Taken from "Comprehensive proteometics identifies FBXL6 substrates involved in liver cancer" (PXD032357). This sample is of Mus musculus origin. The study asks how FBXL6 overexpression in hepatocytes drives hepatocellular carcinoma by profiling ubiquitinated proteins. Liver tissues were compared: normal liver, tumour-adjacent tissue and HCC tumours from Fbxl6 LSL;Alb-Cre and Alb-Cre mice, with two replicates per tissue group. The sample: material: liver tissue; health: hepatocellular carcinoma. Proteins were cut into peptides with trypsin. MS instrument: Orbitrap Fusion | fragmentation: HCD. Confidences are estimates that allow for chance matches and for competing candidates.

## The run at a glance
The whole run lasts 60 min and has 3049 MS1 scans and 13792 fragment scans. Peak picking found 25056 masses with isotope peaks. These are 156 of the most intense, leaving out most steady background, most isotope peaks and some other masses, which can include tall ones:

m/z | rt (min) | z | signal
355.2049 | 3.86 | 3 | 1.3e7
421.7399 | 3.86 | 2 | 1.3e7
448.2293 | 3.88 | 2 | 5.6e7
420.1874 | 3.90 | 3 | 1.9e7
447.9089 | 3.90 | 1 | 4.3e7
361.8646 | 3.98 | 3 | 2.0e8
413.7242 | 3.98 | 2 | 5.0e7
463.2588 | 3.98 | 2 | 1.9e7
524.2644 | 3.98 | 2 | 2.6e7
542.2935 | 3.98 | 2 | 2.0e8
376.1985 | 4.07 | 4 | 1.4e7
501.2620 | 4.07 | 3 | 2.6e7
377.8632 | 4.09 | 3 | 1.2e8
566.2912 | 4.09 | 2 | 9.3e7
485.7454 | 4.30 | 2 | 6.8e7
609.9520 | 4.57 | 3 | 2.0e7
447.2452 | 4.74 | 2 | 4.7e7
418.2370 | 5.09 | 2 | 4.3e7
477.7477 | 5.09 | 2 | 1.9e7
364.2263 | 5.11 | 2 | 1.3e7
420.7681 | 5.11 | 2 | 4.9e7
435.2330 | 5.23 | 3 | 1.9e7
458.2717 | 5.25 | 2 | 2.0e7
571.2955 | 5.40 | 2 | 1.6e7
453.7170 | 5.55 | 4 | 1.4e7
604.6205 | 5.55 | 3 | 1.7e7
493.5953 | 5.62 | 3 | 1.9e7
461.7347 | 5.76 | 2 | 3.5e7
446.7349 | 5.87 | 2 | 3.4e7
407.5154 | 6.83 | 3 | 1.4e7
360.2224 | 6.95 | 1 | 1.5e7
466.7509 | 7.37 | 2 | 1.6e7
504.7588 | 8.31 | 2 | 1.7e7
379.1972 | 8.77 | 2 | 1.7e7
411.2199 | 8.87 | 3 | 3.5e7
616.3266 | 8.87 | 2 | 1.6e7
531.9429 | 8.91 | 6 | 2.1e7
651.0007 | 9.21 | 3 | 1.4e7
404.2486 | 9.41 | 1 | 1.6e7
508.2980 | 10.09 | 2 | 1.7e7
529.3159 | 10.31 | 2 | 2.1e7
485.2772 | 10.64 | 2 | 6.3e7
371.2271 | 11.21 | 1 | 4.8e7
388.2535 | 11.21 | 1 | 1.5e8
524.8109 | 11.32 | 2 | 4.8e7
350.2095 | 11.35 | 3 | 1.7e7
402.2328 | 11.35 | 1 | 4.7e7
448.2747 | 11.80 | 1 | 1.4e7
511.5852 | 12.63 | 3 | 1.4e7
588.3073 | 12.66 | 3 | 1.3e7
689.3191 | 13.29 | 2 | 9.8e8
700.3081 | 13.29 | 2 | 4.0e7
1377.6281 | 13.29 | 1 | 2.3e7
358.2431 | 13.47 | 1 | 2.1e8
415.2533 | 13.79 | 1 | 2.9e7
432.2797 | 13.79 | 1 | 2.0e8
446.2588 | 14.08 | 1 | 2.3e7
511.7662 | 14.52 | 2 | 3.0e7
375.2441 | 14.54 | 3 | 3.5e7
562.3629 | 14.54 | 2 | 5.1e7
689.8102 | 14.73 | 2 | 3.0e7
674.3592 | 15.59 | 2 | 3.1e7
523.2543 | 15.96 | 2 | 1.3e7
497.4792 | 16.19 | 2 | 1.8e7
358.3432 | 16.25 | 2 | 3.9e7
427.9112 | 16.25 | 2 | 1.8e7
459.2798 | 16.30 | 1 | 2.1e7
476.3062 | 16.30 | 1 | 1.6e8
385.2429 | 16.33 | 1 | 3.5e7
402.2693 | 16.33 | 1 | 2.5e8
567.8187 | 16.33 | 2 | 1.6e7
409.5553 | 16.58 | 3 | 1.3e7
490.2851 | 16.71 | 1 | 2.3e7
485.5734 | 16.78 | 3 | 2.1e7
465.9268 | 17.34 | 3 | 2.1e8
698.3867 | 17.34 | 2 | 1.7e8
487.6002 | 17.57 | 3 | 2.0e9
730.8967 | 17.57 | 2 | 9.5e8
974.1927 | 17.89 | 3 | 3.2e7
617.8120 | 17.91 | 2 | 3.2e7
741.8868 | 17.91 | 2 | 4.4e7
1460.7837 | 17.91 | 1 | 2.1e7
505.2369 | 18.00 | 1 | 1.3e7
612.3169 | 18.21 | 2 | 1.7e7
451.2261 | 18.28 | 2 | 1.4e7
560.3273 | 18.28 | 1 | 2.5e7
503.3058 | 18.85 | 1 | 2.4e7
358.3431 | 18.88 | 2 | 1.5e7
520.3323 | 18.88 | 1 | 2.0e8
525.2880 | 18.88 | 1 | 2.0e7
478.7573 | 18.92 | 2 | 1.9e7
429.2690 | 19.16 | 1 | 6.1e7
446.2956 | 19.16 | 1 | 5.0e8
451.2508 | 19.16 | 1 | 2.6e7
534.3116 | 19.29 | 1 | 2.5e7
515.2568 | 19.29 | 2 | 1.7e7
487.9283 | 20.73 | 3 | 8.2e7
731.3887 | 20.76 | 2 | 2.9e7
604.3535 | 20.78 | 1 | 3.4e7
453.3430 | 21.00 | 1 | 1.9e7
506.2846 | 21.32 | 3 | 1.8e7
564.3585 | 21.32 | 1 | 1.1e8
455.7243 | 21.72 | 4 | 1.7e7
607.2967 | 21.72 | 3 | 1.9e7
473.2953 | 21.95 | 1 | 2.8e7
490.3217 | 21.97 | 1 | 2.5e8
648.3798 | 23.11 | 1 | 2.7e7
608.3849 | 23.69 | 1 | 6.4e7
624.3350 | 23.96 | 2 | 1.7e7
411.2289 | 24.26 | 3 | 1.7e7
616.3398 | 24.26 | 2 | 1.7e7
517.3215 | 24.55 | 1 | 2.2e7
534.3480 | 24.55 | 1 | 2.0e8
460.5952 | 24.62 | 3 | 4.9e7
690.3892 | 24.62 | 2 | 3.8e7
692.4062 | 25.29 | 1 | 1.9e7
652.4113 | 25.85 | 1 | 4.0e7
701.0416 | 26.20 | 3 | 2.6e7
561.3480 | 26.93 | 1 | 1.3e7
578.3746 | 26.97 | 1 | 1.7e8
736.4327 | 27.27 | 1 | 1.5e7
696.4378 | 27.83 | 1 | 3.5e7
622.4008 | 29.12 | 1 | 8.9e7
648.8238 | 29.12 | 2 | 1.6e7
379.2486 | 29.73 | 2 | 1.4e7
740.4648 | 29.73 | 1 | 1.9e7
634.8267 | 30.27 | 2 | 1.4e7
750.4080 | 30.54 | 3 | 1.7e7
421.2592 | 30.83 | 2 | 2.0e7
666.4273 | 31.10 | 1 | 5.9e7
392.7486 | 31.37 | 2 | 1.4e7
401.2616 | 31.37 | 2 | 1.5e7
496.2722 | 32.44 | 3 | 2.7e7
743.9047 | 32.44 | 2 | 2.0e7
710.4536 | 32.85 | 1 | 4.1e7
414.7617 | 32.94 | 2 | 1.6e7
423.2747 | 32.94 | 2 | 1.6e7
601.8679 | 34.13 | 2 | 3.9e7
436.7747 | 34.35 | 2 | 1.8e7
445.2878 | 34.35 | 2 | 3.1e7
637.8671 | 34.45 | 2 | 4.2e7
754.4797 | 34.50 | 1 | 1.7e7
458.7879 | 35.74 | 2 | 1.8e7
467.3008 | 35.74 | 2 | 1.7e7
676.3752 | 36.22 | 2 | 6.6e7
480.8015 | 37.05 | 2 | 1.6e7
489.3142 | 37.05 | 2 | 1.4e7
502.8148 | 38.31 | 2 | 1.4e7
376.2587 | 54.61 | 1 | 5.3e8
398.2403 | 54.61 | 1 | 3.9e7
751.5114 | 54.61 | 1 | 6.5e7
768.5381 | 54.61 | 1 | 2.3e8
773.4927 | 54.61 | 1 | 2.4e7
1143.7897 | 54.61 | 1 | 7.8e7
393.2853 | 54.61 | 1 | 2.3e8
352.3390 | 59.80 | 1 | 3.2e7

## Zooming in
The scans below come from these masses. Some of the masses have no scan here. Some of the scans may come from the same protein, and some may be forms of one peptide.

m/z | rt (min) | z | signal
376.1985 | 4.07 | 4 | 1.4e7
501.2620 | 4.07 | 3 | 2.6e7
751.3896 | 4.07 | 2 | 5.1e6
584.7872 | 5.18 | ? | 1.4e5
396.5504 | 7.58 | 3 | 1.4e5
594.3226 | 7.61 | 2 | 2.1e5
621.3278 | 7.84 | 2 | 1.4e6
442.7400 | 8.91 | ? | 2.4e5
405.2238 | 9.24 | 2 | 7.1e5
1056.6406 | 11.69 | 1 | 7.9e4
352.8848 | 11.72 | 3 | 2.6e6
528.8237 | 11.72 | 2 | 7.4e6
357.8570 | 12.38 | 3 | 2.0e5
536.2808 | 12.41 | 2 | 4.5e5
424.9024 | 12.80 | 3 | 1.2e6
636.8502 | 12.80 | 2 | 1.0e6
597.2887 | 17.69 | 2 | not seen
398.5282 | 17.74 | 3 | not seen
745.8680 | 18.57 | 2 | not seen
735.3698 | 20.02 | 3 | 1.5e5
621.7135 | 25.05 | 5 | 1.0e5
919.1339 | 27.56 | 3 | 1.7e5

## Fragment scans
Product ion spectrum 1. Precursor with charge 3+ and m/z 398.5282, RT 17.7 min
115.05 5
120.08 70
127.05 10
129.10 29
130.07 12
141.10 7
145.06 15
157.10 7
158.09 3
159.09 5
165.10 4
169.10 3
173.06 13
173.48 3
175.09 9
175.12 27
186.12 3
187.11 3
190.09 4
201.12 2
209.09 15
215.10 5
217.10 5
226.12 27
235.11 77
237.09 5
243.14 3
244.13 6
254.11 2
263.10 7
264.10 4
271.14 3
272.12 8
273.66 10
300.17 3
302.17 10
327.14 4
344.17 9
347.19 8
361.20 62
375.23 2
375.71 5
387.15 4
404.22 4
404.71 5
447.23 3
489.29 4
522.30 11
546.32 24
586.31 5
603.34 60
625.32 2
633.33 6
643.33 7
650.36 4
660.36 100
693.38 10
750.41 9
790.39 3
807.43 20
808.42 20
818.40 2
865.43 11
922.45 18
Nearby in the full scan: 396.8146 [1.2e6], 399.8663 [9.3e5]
Fragment ions:
| m/z | ion |
|---|---|
| 120.08 | imm F |
| 129.10 | internal-GV-CO |
| 145.06 | a2 |
| 157.10 | internal-GV |
| 158.09 | y1-NH3 |
| 159.09 | imm W |
| 173.06 | b2 |
| 175.12 | y1 |
| 187.11 | internal-VD-CO |
| 215.10 | internal-VD |
| 235.11 | internal-DF-CO |
| 244.13 | a3 |
| 254.11 | b3-H2O |
| 263.10 | internal-DF |
| 272.12 | b3 |
| 300.17 | internal-GK[+114.0429] |
| 302.17 | y3^2 |
| 344.17 | y2-NH3 |
| 361.20 | y2 |
| 387.15 | b4 |
| 404.22 | y5^2 |
| 447.23 | internal-FGK[+114.0429] |
| 586.31 | y3-NH3 |
| 603.34 | y3 |
| 643.33 | y4-NH3 |
| 660.36 | y4 |
| 790.39 | y5-NH3 |
| 807.43 | y5 |
| 922.45 | y6 |
Proposed peptide: DGVDFGK[+114.0429]WR (confidence 0.99)
Protein: Fructose-bisphosphate aldolase B (Aldob, Q91Y97)

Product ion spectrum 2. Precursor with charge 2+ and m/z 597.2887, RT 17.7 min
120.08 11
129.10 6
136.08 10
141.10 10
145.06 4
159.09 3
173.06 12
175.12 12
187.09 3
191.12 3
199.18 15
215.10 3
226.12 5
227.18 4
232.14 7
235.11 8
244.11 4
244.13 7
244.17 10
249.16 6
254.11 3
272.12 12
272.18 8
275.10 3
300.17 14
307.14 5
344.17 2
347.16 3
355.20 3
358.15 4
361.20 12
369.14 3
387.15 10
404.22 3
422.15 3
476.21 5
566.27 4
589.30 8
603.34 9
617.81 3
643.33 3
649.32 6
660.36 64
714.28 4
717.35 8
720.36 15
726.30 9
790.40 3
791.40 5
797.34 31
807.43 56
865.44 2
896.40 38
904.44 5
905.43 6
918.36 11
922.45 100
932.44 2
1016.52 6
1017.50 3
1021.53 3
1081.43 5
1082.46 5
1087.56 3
The same neutral mass as scan 1, at another charge and at about the same time. The peaks in common include scan 1's b4, y1, y2, y3, y4, y5, y5^2 and y6.
Fragment ions:
| m/z | ion |
|---|---|
| 120.08 | imm F |
| 145.06 | a2 |
| 159.09 | imm W |
| 173.06 | b2 |
| 175.12 | y1 |
| 215.10 | internal-VD |
| 244.13 | a3 |
| 254.11 | b3-H2O |
| 272.12 | b3 |
| 344.17 | y2-NH3 |
| 361.20 | y2 |
| 369.14 | b4-H2O |
| 387.15 | b4 |
| 404.22 | y5^2 |
| 603.34 | y3 |
| 643.33 | y4-NH3 |
| 660.36 | y4 |
| 790.40 | y5-NH3 |
| 807.43 | y5 |
| 904.44 | y6-H2O |
| 905.43 | y6-NH3 |
| 922.45 | y6 |
| 1021.53 | y7 |
Proposed peptide: DGVDFGK[+114.0429]WR (confidence 0.99)
Protein: Fructose-bisphosphate aldolase B (Aldob, Q91Y97)

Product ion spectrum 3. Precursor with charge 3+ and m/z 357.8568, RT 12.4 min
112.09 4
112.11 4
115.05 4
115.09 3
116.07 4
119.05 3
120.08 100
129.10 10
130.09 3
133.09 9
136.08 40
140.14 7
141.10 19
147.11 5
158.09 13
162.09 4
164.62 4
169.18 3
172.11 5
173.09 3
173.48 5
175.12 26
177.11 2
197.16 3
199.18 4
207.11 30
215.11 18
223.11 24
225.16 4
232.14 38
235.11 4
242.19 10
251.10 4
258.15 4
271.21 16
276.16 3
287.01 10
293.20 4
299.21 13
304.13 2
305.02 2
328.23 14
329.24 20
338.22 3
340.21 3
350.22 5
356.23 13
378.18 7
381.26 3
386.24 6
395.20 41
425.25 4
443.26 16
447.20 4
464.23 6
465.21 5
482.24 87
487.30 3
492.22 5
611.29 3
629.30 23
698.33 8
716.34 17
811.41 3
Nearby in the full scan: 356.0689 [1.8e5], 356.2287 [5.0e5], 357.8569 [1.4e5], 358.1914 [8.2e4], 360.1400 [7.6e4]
Fragment ions:
| m/z | ion |
|---|---|
| 112.09 | imm R-NH3 |
| 120.08 | imm F |
| 136.08 | imm Y |
| 158.09 | y1-NH3 |
| 175.12 | y1 |
| 207.11 | internal-SF-CO |
| 215.11 | y2-NH3 |
| 223.11 | internal-SY-CO |
| 232.14 | y2 |
| 235.11 | internal-SF |
| 251.10 | internal-SY |
| 328.23 | a2 |
| 338.22 | b2-H2O |
| 356.23 | b2 |
| 378.18 | y3-NH3 |
| 395.20 | y3 |
| 425.25 | b3-H2O |
| 443.26 | b3 |
| 464.23 | y4-H2O |
| 465.21 | y4-NH3 |
| 482.24 | y4 |
| 611.29 | y5-H2O |
| 629.30 | y5 |
| 698.33 | y6-H2O |
| 716.34 | y6 |
| 811.41 | y7-H2O |
Proposed peptide: K[+114.0429]LSFSYGR (confidence 0.99)
Protein: Fructose-bisphosphate aldolase B (Aldob, Q91Y97)

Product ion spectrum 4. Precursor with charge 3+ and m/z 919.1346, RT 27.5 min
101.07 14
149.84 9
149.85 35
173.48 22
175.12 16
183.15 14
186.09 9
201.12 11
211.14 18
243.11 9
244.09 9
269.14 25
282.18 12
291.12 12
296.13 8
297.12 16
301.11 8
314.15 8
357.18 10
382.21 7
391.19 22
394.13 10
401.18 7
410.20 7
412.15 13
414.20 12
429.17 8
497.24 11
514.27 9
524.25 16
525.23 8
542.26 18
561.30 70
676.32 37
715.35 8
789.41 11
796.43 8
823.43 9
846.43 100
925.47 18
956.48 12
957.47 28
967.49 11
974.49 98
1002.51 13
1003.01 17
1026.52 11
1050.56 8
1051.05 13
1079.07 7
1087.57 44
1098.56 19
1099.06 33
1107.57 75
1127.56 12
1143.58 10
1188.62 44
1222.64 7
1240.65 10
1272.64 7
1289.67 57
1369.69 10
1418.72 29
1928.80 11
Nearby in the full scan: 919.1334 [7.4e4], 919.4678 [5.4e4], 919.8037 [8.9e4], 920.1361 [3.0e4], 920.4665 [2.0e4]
Fragment ions:
| m/z | ion |
|---|---|
| 101.07 | imm Q |
| 175.12 | y1 |
| 183.15 | internal-PL-CO |
| 186.09 | internal-QG |
| 201.12 | a2 |
| 211.14 | internal-PL |
| 243.11 | internal-QGG |
| 244.09 | internal-DQ |
| 282.18 | internal-APL |
| 301.11 | internal-DQG |
| 314.15 | internal-QGGA |
| 357.18 | b3 |
| 391.19 | y3 |
| 414.20 | b4 |
| 524.25 | b6-H2O |
| 525.23 | b6-NH3 |
| 542.26 | b6 |
| 561.30 | y5 |
| 676.32 | y6 |
| 789.41 | y7 |
| 823.43 | b9 |
| 846.43 | y8 |
| 956.48 | y9-H2O |
| 957.47 | y9-NH3 |
| 974.49 | y9 |
| 1002.51 | y18^2 |
| 1087.57 | y10 |
| 1098.56 | y20-H2O^2 |
| 1099.06 | y20-NH3^2 |
| 1107.57 | y20^2 |
| 1188.62 | y11 |
| 1272.64 | y12-NH3 |
| 1289.67 | y12 |
| 1418.72 | y13 |
Proposed peptide: LDQGGAPLAGTNK[+114.0429]ETTIQGLDGLSER (confidence 0.99)
Protein: Fructose-bisphosphate aldolase B (Aldob, Q91Y97)

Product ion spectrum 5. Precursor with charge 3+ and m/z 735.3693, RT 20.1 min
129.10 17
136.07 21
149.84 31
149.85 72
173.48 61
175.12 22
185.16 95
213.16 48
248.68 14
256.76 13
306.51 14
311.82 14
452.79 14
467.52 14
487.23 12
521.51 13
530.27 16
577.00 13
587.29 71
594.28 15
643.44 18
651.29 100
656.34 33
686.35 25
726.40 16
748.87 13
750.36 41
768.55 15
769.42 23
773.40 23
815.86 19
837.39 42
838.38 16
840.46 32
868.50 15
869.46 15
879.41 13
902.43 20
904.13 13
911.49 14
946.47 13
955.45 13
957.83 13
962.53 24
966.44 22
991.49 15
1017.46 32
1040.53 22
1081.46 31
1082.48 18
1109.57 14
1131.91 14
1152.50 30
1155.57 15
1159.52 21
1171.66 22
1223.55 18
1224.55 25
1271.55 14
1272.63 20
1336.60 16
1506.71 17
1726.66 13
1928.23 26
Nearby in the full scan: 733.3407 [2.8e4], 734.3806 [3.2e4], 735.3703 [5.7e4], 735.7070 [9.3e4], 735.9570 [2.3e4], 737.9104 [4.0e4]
Fragment ions:
| m/z | ion |
|---|---|
| 175.12 | y1 |
| 185.16 | a2 |
| 213.16 | b2 |
| 651.29 | y6 |
| 750.36 | y7 |
| 773.40 | y8-CH4SO |
| 837.39 | y8 |
| 868.50 | b8 |
| 966.44 | y9 |
| 1017.46 | y10-CH4SO |
| 1081.46 | y10 |
| 1152.50 | y11 |
| 1223.55 | y12 |
| 1224.55 | y12 13C |
| 1336.60 | y13 |
| 1506.71 | y15 |
Proposed peptide: IVAN[+0.9840]GK[+114.0429]GILAADESVGTM[+15.9949]GNR (confidence 0.90)
Protein: Fructose-bisphosphate aldolase B (Aldob, Q91Y97)

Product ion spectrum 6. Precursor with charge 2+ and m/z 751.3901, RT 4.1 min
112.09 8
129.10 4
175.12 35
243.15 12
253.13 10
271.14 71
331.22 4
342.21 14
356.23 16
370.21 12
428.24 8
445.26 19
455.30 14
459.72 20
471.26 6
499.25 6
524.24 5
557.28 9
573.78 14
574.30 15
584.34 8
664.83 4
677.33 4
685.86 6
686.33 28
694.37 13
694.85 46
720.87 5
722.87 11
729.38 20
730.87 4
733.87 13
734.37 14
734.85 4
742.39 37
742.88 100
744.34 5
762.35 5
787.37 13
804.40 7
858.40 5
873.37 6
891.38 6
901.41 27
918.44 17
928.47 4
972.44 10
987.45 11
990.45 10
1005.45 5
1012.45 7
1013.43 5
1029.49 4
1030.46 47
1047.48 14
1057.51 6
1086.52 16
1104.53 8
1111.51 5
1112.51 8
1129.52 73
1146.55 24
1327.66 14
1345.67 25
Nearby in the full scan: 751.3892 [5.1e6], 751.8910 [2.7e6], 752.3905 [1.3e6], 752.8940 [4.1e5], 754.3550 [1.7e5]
Fragment ions:
| m/z | ion |
|---|---|
| 112.09 | imm R-NH3 |
| 175.12 | y1 |
| 331.22 | y2 |
| 342.21 | internal-K[+114.0429]V |
| 356.23 | b2 |
| 428.24 | y3-NH3 |
| 445.26 | y3 |
| 455.30 | b3 |
| 459.72 | y7^2 |
| 471.26 | internal-K[+114.0429]VE |
| 524.24 | y8^2 |
| 557.28 | y4-NH3 |
| 573.78 | y9^2 |
| 574.30 | y4 |
| 584.34 | b4 |
| 694.85 | y10^2 |
| 742.39 | p-H2O^2 |
| 742.88 | p-NH3^2 |
| 787.37 | y6-NH3 |
| 804.40 | y6 |
| 901.41 | y7-NH3 |
| 918.44 | y7 |
| 928.47 | b7 |
| 1030.46 | y8-NH3 |
| 1047.48 | y8 |
| 1057.51 | b8 |
| 1129.52 | y9-NH3 |
| 1146.55 | y9 |
| 1327.66 | b10 |
Proposed peptide: IK[+114.0429]VENTEENRR (confidence 0.99)
Protein: Fructose-bisphosphate aldolase B (Aldob, Q91Y97)

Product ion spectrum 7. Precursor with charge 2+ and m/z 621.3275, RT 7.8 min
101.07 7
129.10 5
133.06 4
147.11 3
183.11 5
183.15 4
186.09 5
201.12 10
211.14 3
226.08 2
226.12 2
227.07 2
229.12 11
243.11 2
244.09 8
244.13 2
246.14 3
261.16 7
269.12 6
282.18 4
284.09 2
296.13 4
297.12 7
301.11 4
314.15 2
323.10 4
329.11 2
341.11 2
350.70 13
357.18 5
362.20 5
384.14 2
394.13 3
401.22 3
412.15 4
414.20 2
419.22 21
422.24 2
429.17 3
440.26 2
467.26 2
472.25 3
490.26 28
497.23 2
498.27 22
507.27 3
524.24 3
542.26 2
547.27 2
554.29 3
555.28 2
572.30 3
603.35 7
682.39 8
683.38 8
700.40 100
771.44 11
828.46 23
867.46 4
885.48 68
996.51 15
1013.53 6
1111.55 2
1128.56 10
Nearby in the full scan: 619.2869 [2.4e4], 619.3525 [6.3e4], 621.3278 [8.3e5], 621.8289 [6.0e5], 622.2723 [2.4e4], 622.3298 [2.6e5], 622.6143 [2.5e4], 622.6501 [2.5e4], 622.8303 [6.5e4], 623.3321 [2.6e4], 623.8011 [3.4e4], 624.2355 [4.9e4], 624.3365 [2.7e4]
Against scan 4, the neutral mass is about 1513.74 Da lighter. The peaks in common include that scan's b3, b4 and b6. Shifted by that mass, divided by the ion's charge: that scan's y20^2 to 350.70 (y7^2 here).
Fragment ions:
| m/z | ion |
|---|---|
| 101.07 | imm Q |
| 129.10 | y1-H2O |
| 147.11 | y1 |
| 183.15 | internal-PL-CO |
| 186.09 | internal-QG |
| 201.12 | a2 |
| 211.14 | internal-PL |
| 226.12 | internal-GAP |
| 229.12 | b2 |
| 243.11 | internal-QGG |
| 244.09 | internal-DQ |
| 244.13 | y2-NH3 |
| 261.16 | y2 |
| 282.18 | internal-APL |
| 301.11 | internal-DQG |
| 314.15 | internal-QGGA |
| 350.70 | y7^2 |
| 357.18 | b3 |
| 362.20 | y3 |
| 414.20 | b4 |
| 419.22 | y4 |
| 472.25 | y5-H2O |
| 490.26 | y5 |
| 498.27 | y11-H2O^2 |
| 507.27 | y11^2 |
| 542.26 | b6 |
| 554.29 | internal-PLAGTN |
| 603.35 | y6 |
| 682.39 | y7-H2O |
| 683.38 | y7-NH3 |
| 700.40 | y7 |
| 771.44 | y8 |
| 828.46 | y9 |
| 885.48 | y10 |
| 996.51 | y11-NH3 |
| 1013.53 | y11 |
| 1111.55 | y12-NH3 |
| 1128.56 | y12 |
Proposed peptide: LDQGGAPLAGTNK (confidence 0.99)
Protein: Fructose-bisphosphate aldolase B (Aldob, Q91Y97)

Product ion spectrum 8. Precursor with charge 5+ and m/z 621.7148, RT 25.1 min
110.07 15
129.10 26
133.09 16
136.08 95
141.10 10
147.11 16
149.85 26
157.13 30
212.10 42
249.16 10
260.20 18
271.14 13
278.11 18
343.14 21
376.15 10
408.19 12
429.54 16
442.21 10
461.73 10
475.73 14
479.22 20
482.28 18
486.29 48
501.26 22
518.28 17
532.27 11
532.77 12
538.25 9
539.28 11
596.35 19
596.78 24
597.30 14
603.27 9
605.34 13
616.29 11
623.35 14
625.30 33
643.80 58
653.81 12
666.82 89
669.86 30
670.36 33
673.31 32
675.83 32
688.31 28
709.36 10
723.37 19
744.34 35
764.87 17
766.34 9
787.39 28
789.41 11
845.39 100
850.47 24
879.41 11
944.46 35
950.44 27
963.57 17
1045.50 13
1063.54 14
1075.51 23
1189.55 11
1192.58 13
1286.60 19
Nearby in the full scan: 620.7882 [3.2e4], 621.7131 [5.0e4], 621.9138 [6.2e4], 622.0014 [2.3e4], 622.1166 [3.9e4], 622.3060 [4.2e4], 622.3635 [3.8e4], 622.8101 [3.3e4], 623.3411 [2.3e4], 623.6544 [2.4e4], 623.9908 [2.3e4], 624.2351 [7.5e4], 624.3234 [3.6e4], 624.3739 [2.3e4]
Fragment ions:
| m/z | ion |
|---|---|
| 110.07 | imm H |
| 129.10 | y1-H2O |
| 136.08 | imm Y |
| 147.11 | y1 |
| 157.13 | a2 |
| 212.10 | internal-PN |
| 343.14 | internal-PNM |
| 408.19 | y3 |
| 429.54 | y12^3 |
| 442.21 | internal-PNMV |
| 475.73 | b8^2 |
| 479.22 | y4 |
| 532.27 | b9^2 |
| 532.77 | b9^2 13C |
| 538.25 | y10^2 |
| 616.29 | y5 |
| 625.30 | b11^2 |
| 643.80 | y12^2 |
| 666.82 | b12-H2O^2 |
| 673.31 | y6 |
| 675.83 | b12^2 |
| 688.31 | b6 |
| 723.37 | b13-H2O^2 |
| 744.34 | y7 |
| 764.87 | y13^2 |
| 787.39 | b7 |
| 845.39 | y8 |
| 944.46 | y9 |
| 950.44 | b8 |
| 1063.54 | b9 |
| 1075.51 | y10 |
| 1189.55 | y11 |
| 1192.58 | b10 |
| 1286.60 | y12 |
Proposed peptide: ALNDHHVYLEGTLLK[+114.0429]PNMVTAGHAC[+57.0215]TK (confidence 0.99)
Protein: Fructose-bisphosphate aldolase B (Aldob, Q91Y97)

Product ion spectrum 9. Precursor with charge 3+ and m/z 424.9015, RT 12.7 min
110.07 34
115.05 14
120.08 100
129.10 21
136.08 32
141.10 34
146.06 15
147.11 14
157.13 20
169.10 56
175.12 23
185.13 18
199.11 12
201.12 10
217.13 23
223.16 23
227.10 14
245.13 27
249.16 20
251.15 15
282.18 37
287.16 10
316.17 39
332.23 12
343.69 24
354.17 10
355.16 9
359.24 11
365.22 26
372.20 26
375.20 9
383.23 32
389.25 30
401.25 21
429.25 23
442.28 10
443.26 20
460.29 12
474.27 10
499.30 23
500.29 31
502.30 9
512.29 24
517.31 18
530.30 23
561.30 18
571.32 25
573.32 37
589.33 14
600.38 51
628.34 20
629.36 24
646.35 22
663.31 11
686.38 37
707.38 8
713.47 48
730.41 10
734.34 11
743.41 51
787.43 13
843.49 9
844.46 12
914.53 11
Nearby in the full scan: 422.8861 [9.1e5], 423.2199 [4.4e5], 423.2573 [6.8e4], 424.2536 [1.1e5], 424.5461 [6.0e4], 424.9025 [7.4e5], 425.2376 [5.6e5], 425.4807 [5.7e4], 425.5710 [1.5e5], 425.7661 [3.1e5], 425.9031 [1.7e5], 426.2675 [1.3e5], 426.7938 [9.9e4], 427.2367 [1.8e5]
Fragment ions:
| m/z | ion |
|---|---|
| 120.08 | imm F |
| 129.10 | y1-H2O |
| 147.11 | y1 |
| 217.13 | a2 |
| 245.13 | b2 |
| 282.18 | internal-PAL |
| 316.17 | b3 |
| 355.16 | internal-PEQ |
| 372.20 | y5^2 |
| 383.23 | internal-PALT |
| 389.25 | y2 |
| 401.25 | a4 |
| 429.25 | b4 |
| 499.30 | y3-H2O |
| 500.29 | y3-NH3 |
| 502.30 | a5 |
| 512.29 | b5-H2O |
| 517.31 | y3 |
| 530.30 | b5 |
| 628.34 | y4-H2O |
| 646.35 | y4 |
| 743.41 | y5 |
| 844.46 | y6 |
Proposed peptide: FPALTPEQK[+114.0429]K (confidence 0.99)
Protein: Fructose-bisphosphate aldolase B (Aldob, Q91Y97)

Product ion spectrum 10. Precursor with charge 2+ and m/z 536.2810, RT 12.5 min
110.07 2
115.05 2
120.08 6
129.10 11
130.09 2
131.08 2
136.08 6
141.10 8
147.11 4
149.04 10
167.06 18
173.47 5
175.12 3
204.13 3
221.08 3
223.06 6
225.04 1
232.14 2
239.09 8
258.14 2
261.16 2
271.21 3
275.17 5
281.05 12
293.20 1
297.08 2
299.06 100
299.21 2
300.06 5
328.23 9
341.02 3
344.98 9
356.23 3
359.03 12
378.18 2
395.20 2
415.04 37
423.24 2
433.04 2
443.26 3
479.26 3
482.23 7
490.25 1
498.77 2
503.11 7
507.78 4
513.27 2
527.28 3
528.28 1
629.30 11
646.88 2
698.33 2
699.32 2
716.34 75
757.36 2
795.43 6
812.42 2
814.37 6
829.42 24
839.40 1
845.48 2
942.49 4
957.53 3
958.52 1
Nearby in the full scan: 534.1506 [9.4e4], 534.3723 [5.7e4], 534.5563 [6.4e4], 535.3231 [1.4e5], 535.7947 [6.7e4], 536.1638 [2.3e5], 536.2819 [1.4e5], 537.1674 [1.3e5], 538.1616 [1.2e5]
The same neutral mass as scan 3, at another charge and at about the same time. Recurring here: scan 3's b2, b3, y1, y2, y3, y4, y5 and y6.
Fragment ions:
| m/z | ion |
|---|---|
| 120.08 | imm F |
| 136.08 | imm Y |
| 175.12 | y1 |
| 232.14 | y2 |
| 328.23 | a2 |
| 356.23 | b2 |
| 378.18 | y3-NH3 |
| 395.20 | y3 |
| 443.26 | b3 |
| 482.23 | y4 |
| 527.28 | p-H2O^2 |
| 629.30 | y5 |
| 698.33 | y6-H2O |
| 716.34 | y6 |
| 829.42 | y7 |
Proposed peptide: K[+114.0429]LSFSYGR (confidence 0.99)
Protein: Fructose-bisphosphate aldolase B (Aldob, Q91Y97)

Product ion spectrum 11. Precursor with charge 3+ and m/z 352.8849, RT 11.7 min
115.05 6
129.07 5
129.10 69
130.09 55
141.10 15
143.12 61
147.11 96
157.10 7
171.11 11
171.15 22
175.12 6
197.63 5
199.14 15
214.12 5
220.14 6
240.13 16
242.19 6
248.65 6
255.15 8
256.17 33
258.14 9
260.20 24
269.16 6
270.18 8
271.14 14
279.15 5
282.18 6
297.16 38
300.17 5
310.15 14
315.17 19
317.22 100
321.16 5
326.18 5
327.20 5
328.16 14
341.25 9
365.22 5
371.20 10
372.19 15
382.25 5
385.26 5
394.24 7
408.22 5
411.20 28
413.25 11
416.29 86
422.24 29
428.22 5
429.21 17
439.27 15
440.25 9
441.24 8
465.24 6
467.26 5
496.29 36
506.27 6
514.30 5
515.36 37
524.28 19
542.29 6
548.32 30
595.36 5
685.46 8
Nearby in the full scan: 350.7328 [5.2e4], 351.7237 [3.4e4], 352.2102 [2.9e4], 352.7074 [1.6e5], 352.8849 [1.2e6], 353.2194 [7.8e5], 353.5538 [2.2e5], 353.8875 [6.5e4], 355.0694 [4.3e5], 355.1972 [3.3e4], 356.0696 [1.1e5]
Fragment ions:
| m/z | ion |
|---|---|
| 129.10 | y1-H2O |
| 130.09 | y1-NH3 |
| 143.12 | internal-GI-CO |
| 147.11 | y1 |
| 157.10 | internal-VG |
| 171.11 | internal-GI |
| 171.15 | internal-VV-CO |
| 199.14 | internal-VV |
| 242.19 | y2-H2O |
| 256.17 | internal-VVG |
| 260.20 | y2 |
| 270.18 | internal-GIV |
| 300.17 | internal-K[+114.0429]G |
| 317.22 | y3 |
| 372.19 | b2 |
| 411.20 | b3-H2O |
| 413.25 | internal-K[+114.0429]GI |
| 416.29 | y4 |
| 429.21 | b3 |
| 514.30 | a4 |
| 515.36 | y5 |
| 524.28 | b4-H2O |
| 542.29 | b4 |
| 685.46 | y7 |
Proposed peptide: EK[+114.0429]GIVVGIK (confidence 0.99)
Protein: Fructose-bisphosphate aldolase B (Aldob, Q91Y97)

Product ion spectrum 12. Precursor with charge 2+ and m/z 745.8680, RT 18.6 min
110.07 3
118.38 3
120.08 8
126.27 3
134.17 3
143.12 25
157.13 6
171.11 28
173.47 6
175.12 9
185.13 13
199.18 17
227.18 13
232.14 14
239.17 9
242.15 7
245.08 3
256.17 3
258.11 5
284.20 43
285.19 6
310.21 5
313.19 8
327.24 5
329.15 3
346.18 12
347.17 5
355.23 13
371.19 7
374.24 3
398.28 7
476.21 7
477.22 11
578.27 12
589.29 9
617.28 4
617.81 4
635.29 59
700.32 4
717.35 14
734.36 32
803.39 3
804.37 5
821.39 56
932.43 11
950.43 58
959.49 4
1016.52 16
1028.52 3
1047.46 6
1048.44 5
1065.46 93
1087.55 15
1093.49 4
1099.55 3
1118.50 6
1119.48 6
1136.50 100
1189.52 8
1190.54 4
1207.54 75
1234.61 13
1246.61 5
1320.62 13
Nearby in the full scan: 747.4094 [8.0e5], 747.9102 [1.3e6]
Fragment ions:
| m/z | ion |
|---|---|
| 143.12 | a2 |
| 157.13 | internal-LA-CO |
| 171.11 | b2 |
| 175.12 | y1 |
| 185.13 | internal-LA |
| 199.18 | internal-IL-CO |
| 227.18 | internal-IL |
| 245.08 | internal-DE |
| 256.17 | internal-LAA |
| 258.11 | internal-AAD |
| 284.20 | b3 |
| 327.24 | a4 |
| 329.15 | y3-NH3 |
| 346.18 | y3 |
| 355.23 | b4 |
| 371.19 | internal-LAAD |
| 477.22 | y4 |
| 578.27 | y5 |
| 617.28 | y6-H2O |
| 635.29 | y6 |
| 717.35 | y14^2 |
| 734.36 | y7 |
| 803.39 | y8-H2O |
| 804.37 | y8-NH3 |
| 821.39 | y8 |
| 932.43 | y9-H2O |
| 950.43 | y9 |
| 1047.46 | y10-H2O |
| 1048.44 | y10-NH3 |
| 1065.46 | y10 |
| 1119.48 | y11-NH3 |
| 1136.50 | y11 |
| 1189.52 | y12-H2O |
| 1207.54 | y12 |
| 1320.62 | y13 |
Proposed peptide: GILAADESVGTMGNR (confidence 0.99)
Protein: Fructose-bisphosphate aldolase B (Aldob, Q91Y97)

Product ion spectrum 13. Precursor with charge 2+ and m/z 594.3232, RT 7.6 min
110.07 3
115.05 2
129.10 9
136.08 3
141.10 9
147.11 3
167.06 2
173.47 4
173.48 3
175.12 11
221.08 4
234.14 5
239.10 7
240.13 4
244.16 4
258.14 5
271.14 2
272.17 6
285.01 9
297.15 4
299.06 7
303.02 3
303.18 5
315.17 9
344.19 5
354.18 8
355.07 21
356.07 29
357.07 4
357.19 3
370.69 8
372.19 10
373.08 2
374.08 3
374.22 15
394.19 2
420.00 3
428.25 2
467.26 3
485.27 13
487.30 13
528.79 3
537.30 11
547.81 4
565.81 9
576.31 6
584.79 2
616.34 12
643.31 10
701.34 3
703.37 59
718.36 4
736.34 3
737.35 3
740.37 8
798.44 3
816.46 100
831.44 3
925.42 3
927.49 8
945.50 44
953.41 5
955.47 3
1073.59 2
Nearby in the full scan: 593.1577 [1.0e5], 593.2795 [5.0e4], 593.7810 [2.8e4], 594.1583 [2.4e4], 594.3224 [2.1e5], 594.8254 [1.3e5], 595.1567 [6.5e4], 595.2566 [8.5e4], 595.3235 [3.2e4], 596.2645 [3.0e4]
Fragment ions:
| m/z | ion |
|---|---|
| 175.12 | y1 |
| 303.18 | y2 |
| 344.19 | a2 |
| 354.18 | b2-H2O |
| 357.19 | y3-NH3 |
| 372.19 | b2 |
| 374.22 | y3 |
| 467.26 | b3-H2O |
| 485.27 | b3 |
| 487.30 | y4 |
| 616.34 | y5 |
| 701.34 | b5 |
| 703.37 | y6 |
| 798.44 | y7-H2O |
| 816.46 | y7 |
| 927.49 | y8-H2O |
| 945.50 | y8 |
Proposed peptide: K[+114.0429]ELSEIAQR (confidence 0.99)
Protein: Fructose-bisphosphate aldolase B (Aldob, Q91Y97)

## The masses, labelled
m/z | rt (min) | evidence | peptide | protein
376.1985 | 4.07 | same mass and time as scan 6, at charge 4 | IK[+114.0429]VENTEENRR | Aldob
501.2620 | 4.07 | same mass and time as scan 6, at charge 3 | IK[+114.0429]VENTEENRR | Aldob
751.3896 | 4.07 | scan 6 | IK[+114.0429]VENTEENRR | Aldob
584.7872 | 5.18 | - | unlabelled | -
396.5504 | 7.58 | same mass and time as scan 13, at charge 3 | K[+114.0429]ELSEIAQR | Aldob
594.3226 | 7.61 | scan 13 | K[+114.0429]ELSEIAQR | Aldob
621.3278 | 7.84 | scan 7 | LDQGGAPLAGTNK | Aldob
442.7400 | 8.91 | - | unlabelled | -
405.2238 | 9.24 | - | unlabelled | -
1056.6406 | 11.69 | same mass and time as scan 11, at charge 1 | EK[+114.0429]GIVVGIK | Aldob
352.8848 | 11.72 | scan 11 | EK[+114.0429]GIVVGIK | Aldob
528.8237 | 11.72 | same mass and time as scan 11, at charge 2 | EK[+114.0429]GIVVGIK | Aldob
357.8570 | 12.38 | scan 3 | K[+114.0429]LSFSYGR | Aldob
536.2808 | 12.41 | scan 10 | K[+114.0429]LSFSYGR | Aldob
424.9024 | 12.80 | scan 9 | FPALTPEQK[+114.0429]K | Aldob
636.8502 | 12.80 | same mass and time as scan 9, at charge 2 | FPALTPEQK[+114.0429]K | Aldob
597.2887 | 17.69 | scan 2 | DGVDFGK[+114.0429]WR | Aldob
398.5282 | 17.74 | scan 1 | DGVDFGK[+114.0429]WR | Aldob
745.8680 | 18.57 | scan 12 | GILAADESVGTMGNR | Aldob
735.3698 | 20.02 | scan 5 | IVAN[+0.9840]GK[+114.0429]GILAADESVGTM[+15.9949]GNR | Aldob
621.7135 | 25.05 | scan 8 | ALNDHHVYLEGTLLK[+114.0429]PNMVTAGHAC[+57.0215]TK | Aldob
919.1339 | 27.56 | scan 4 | LDQGGAPLAGTNK[+114.0429]ETTIQGLDGLSER | Aldob

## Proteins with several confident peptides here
- Scans 1, 2, 3, 4, 5, 6, 7, 8, 9, 10, 11, 12 and 13: 11 peptides of Fructose-bisphosphate aldolase B (Aldob, Q91Y97). These scans cover residues 5-43, 47-57, 100-134, 141-149, 216-242 and 297-304 of its 364 residues.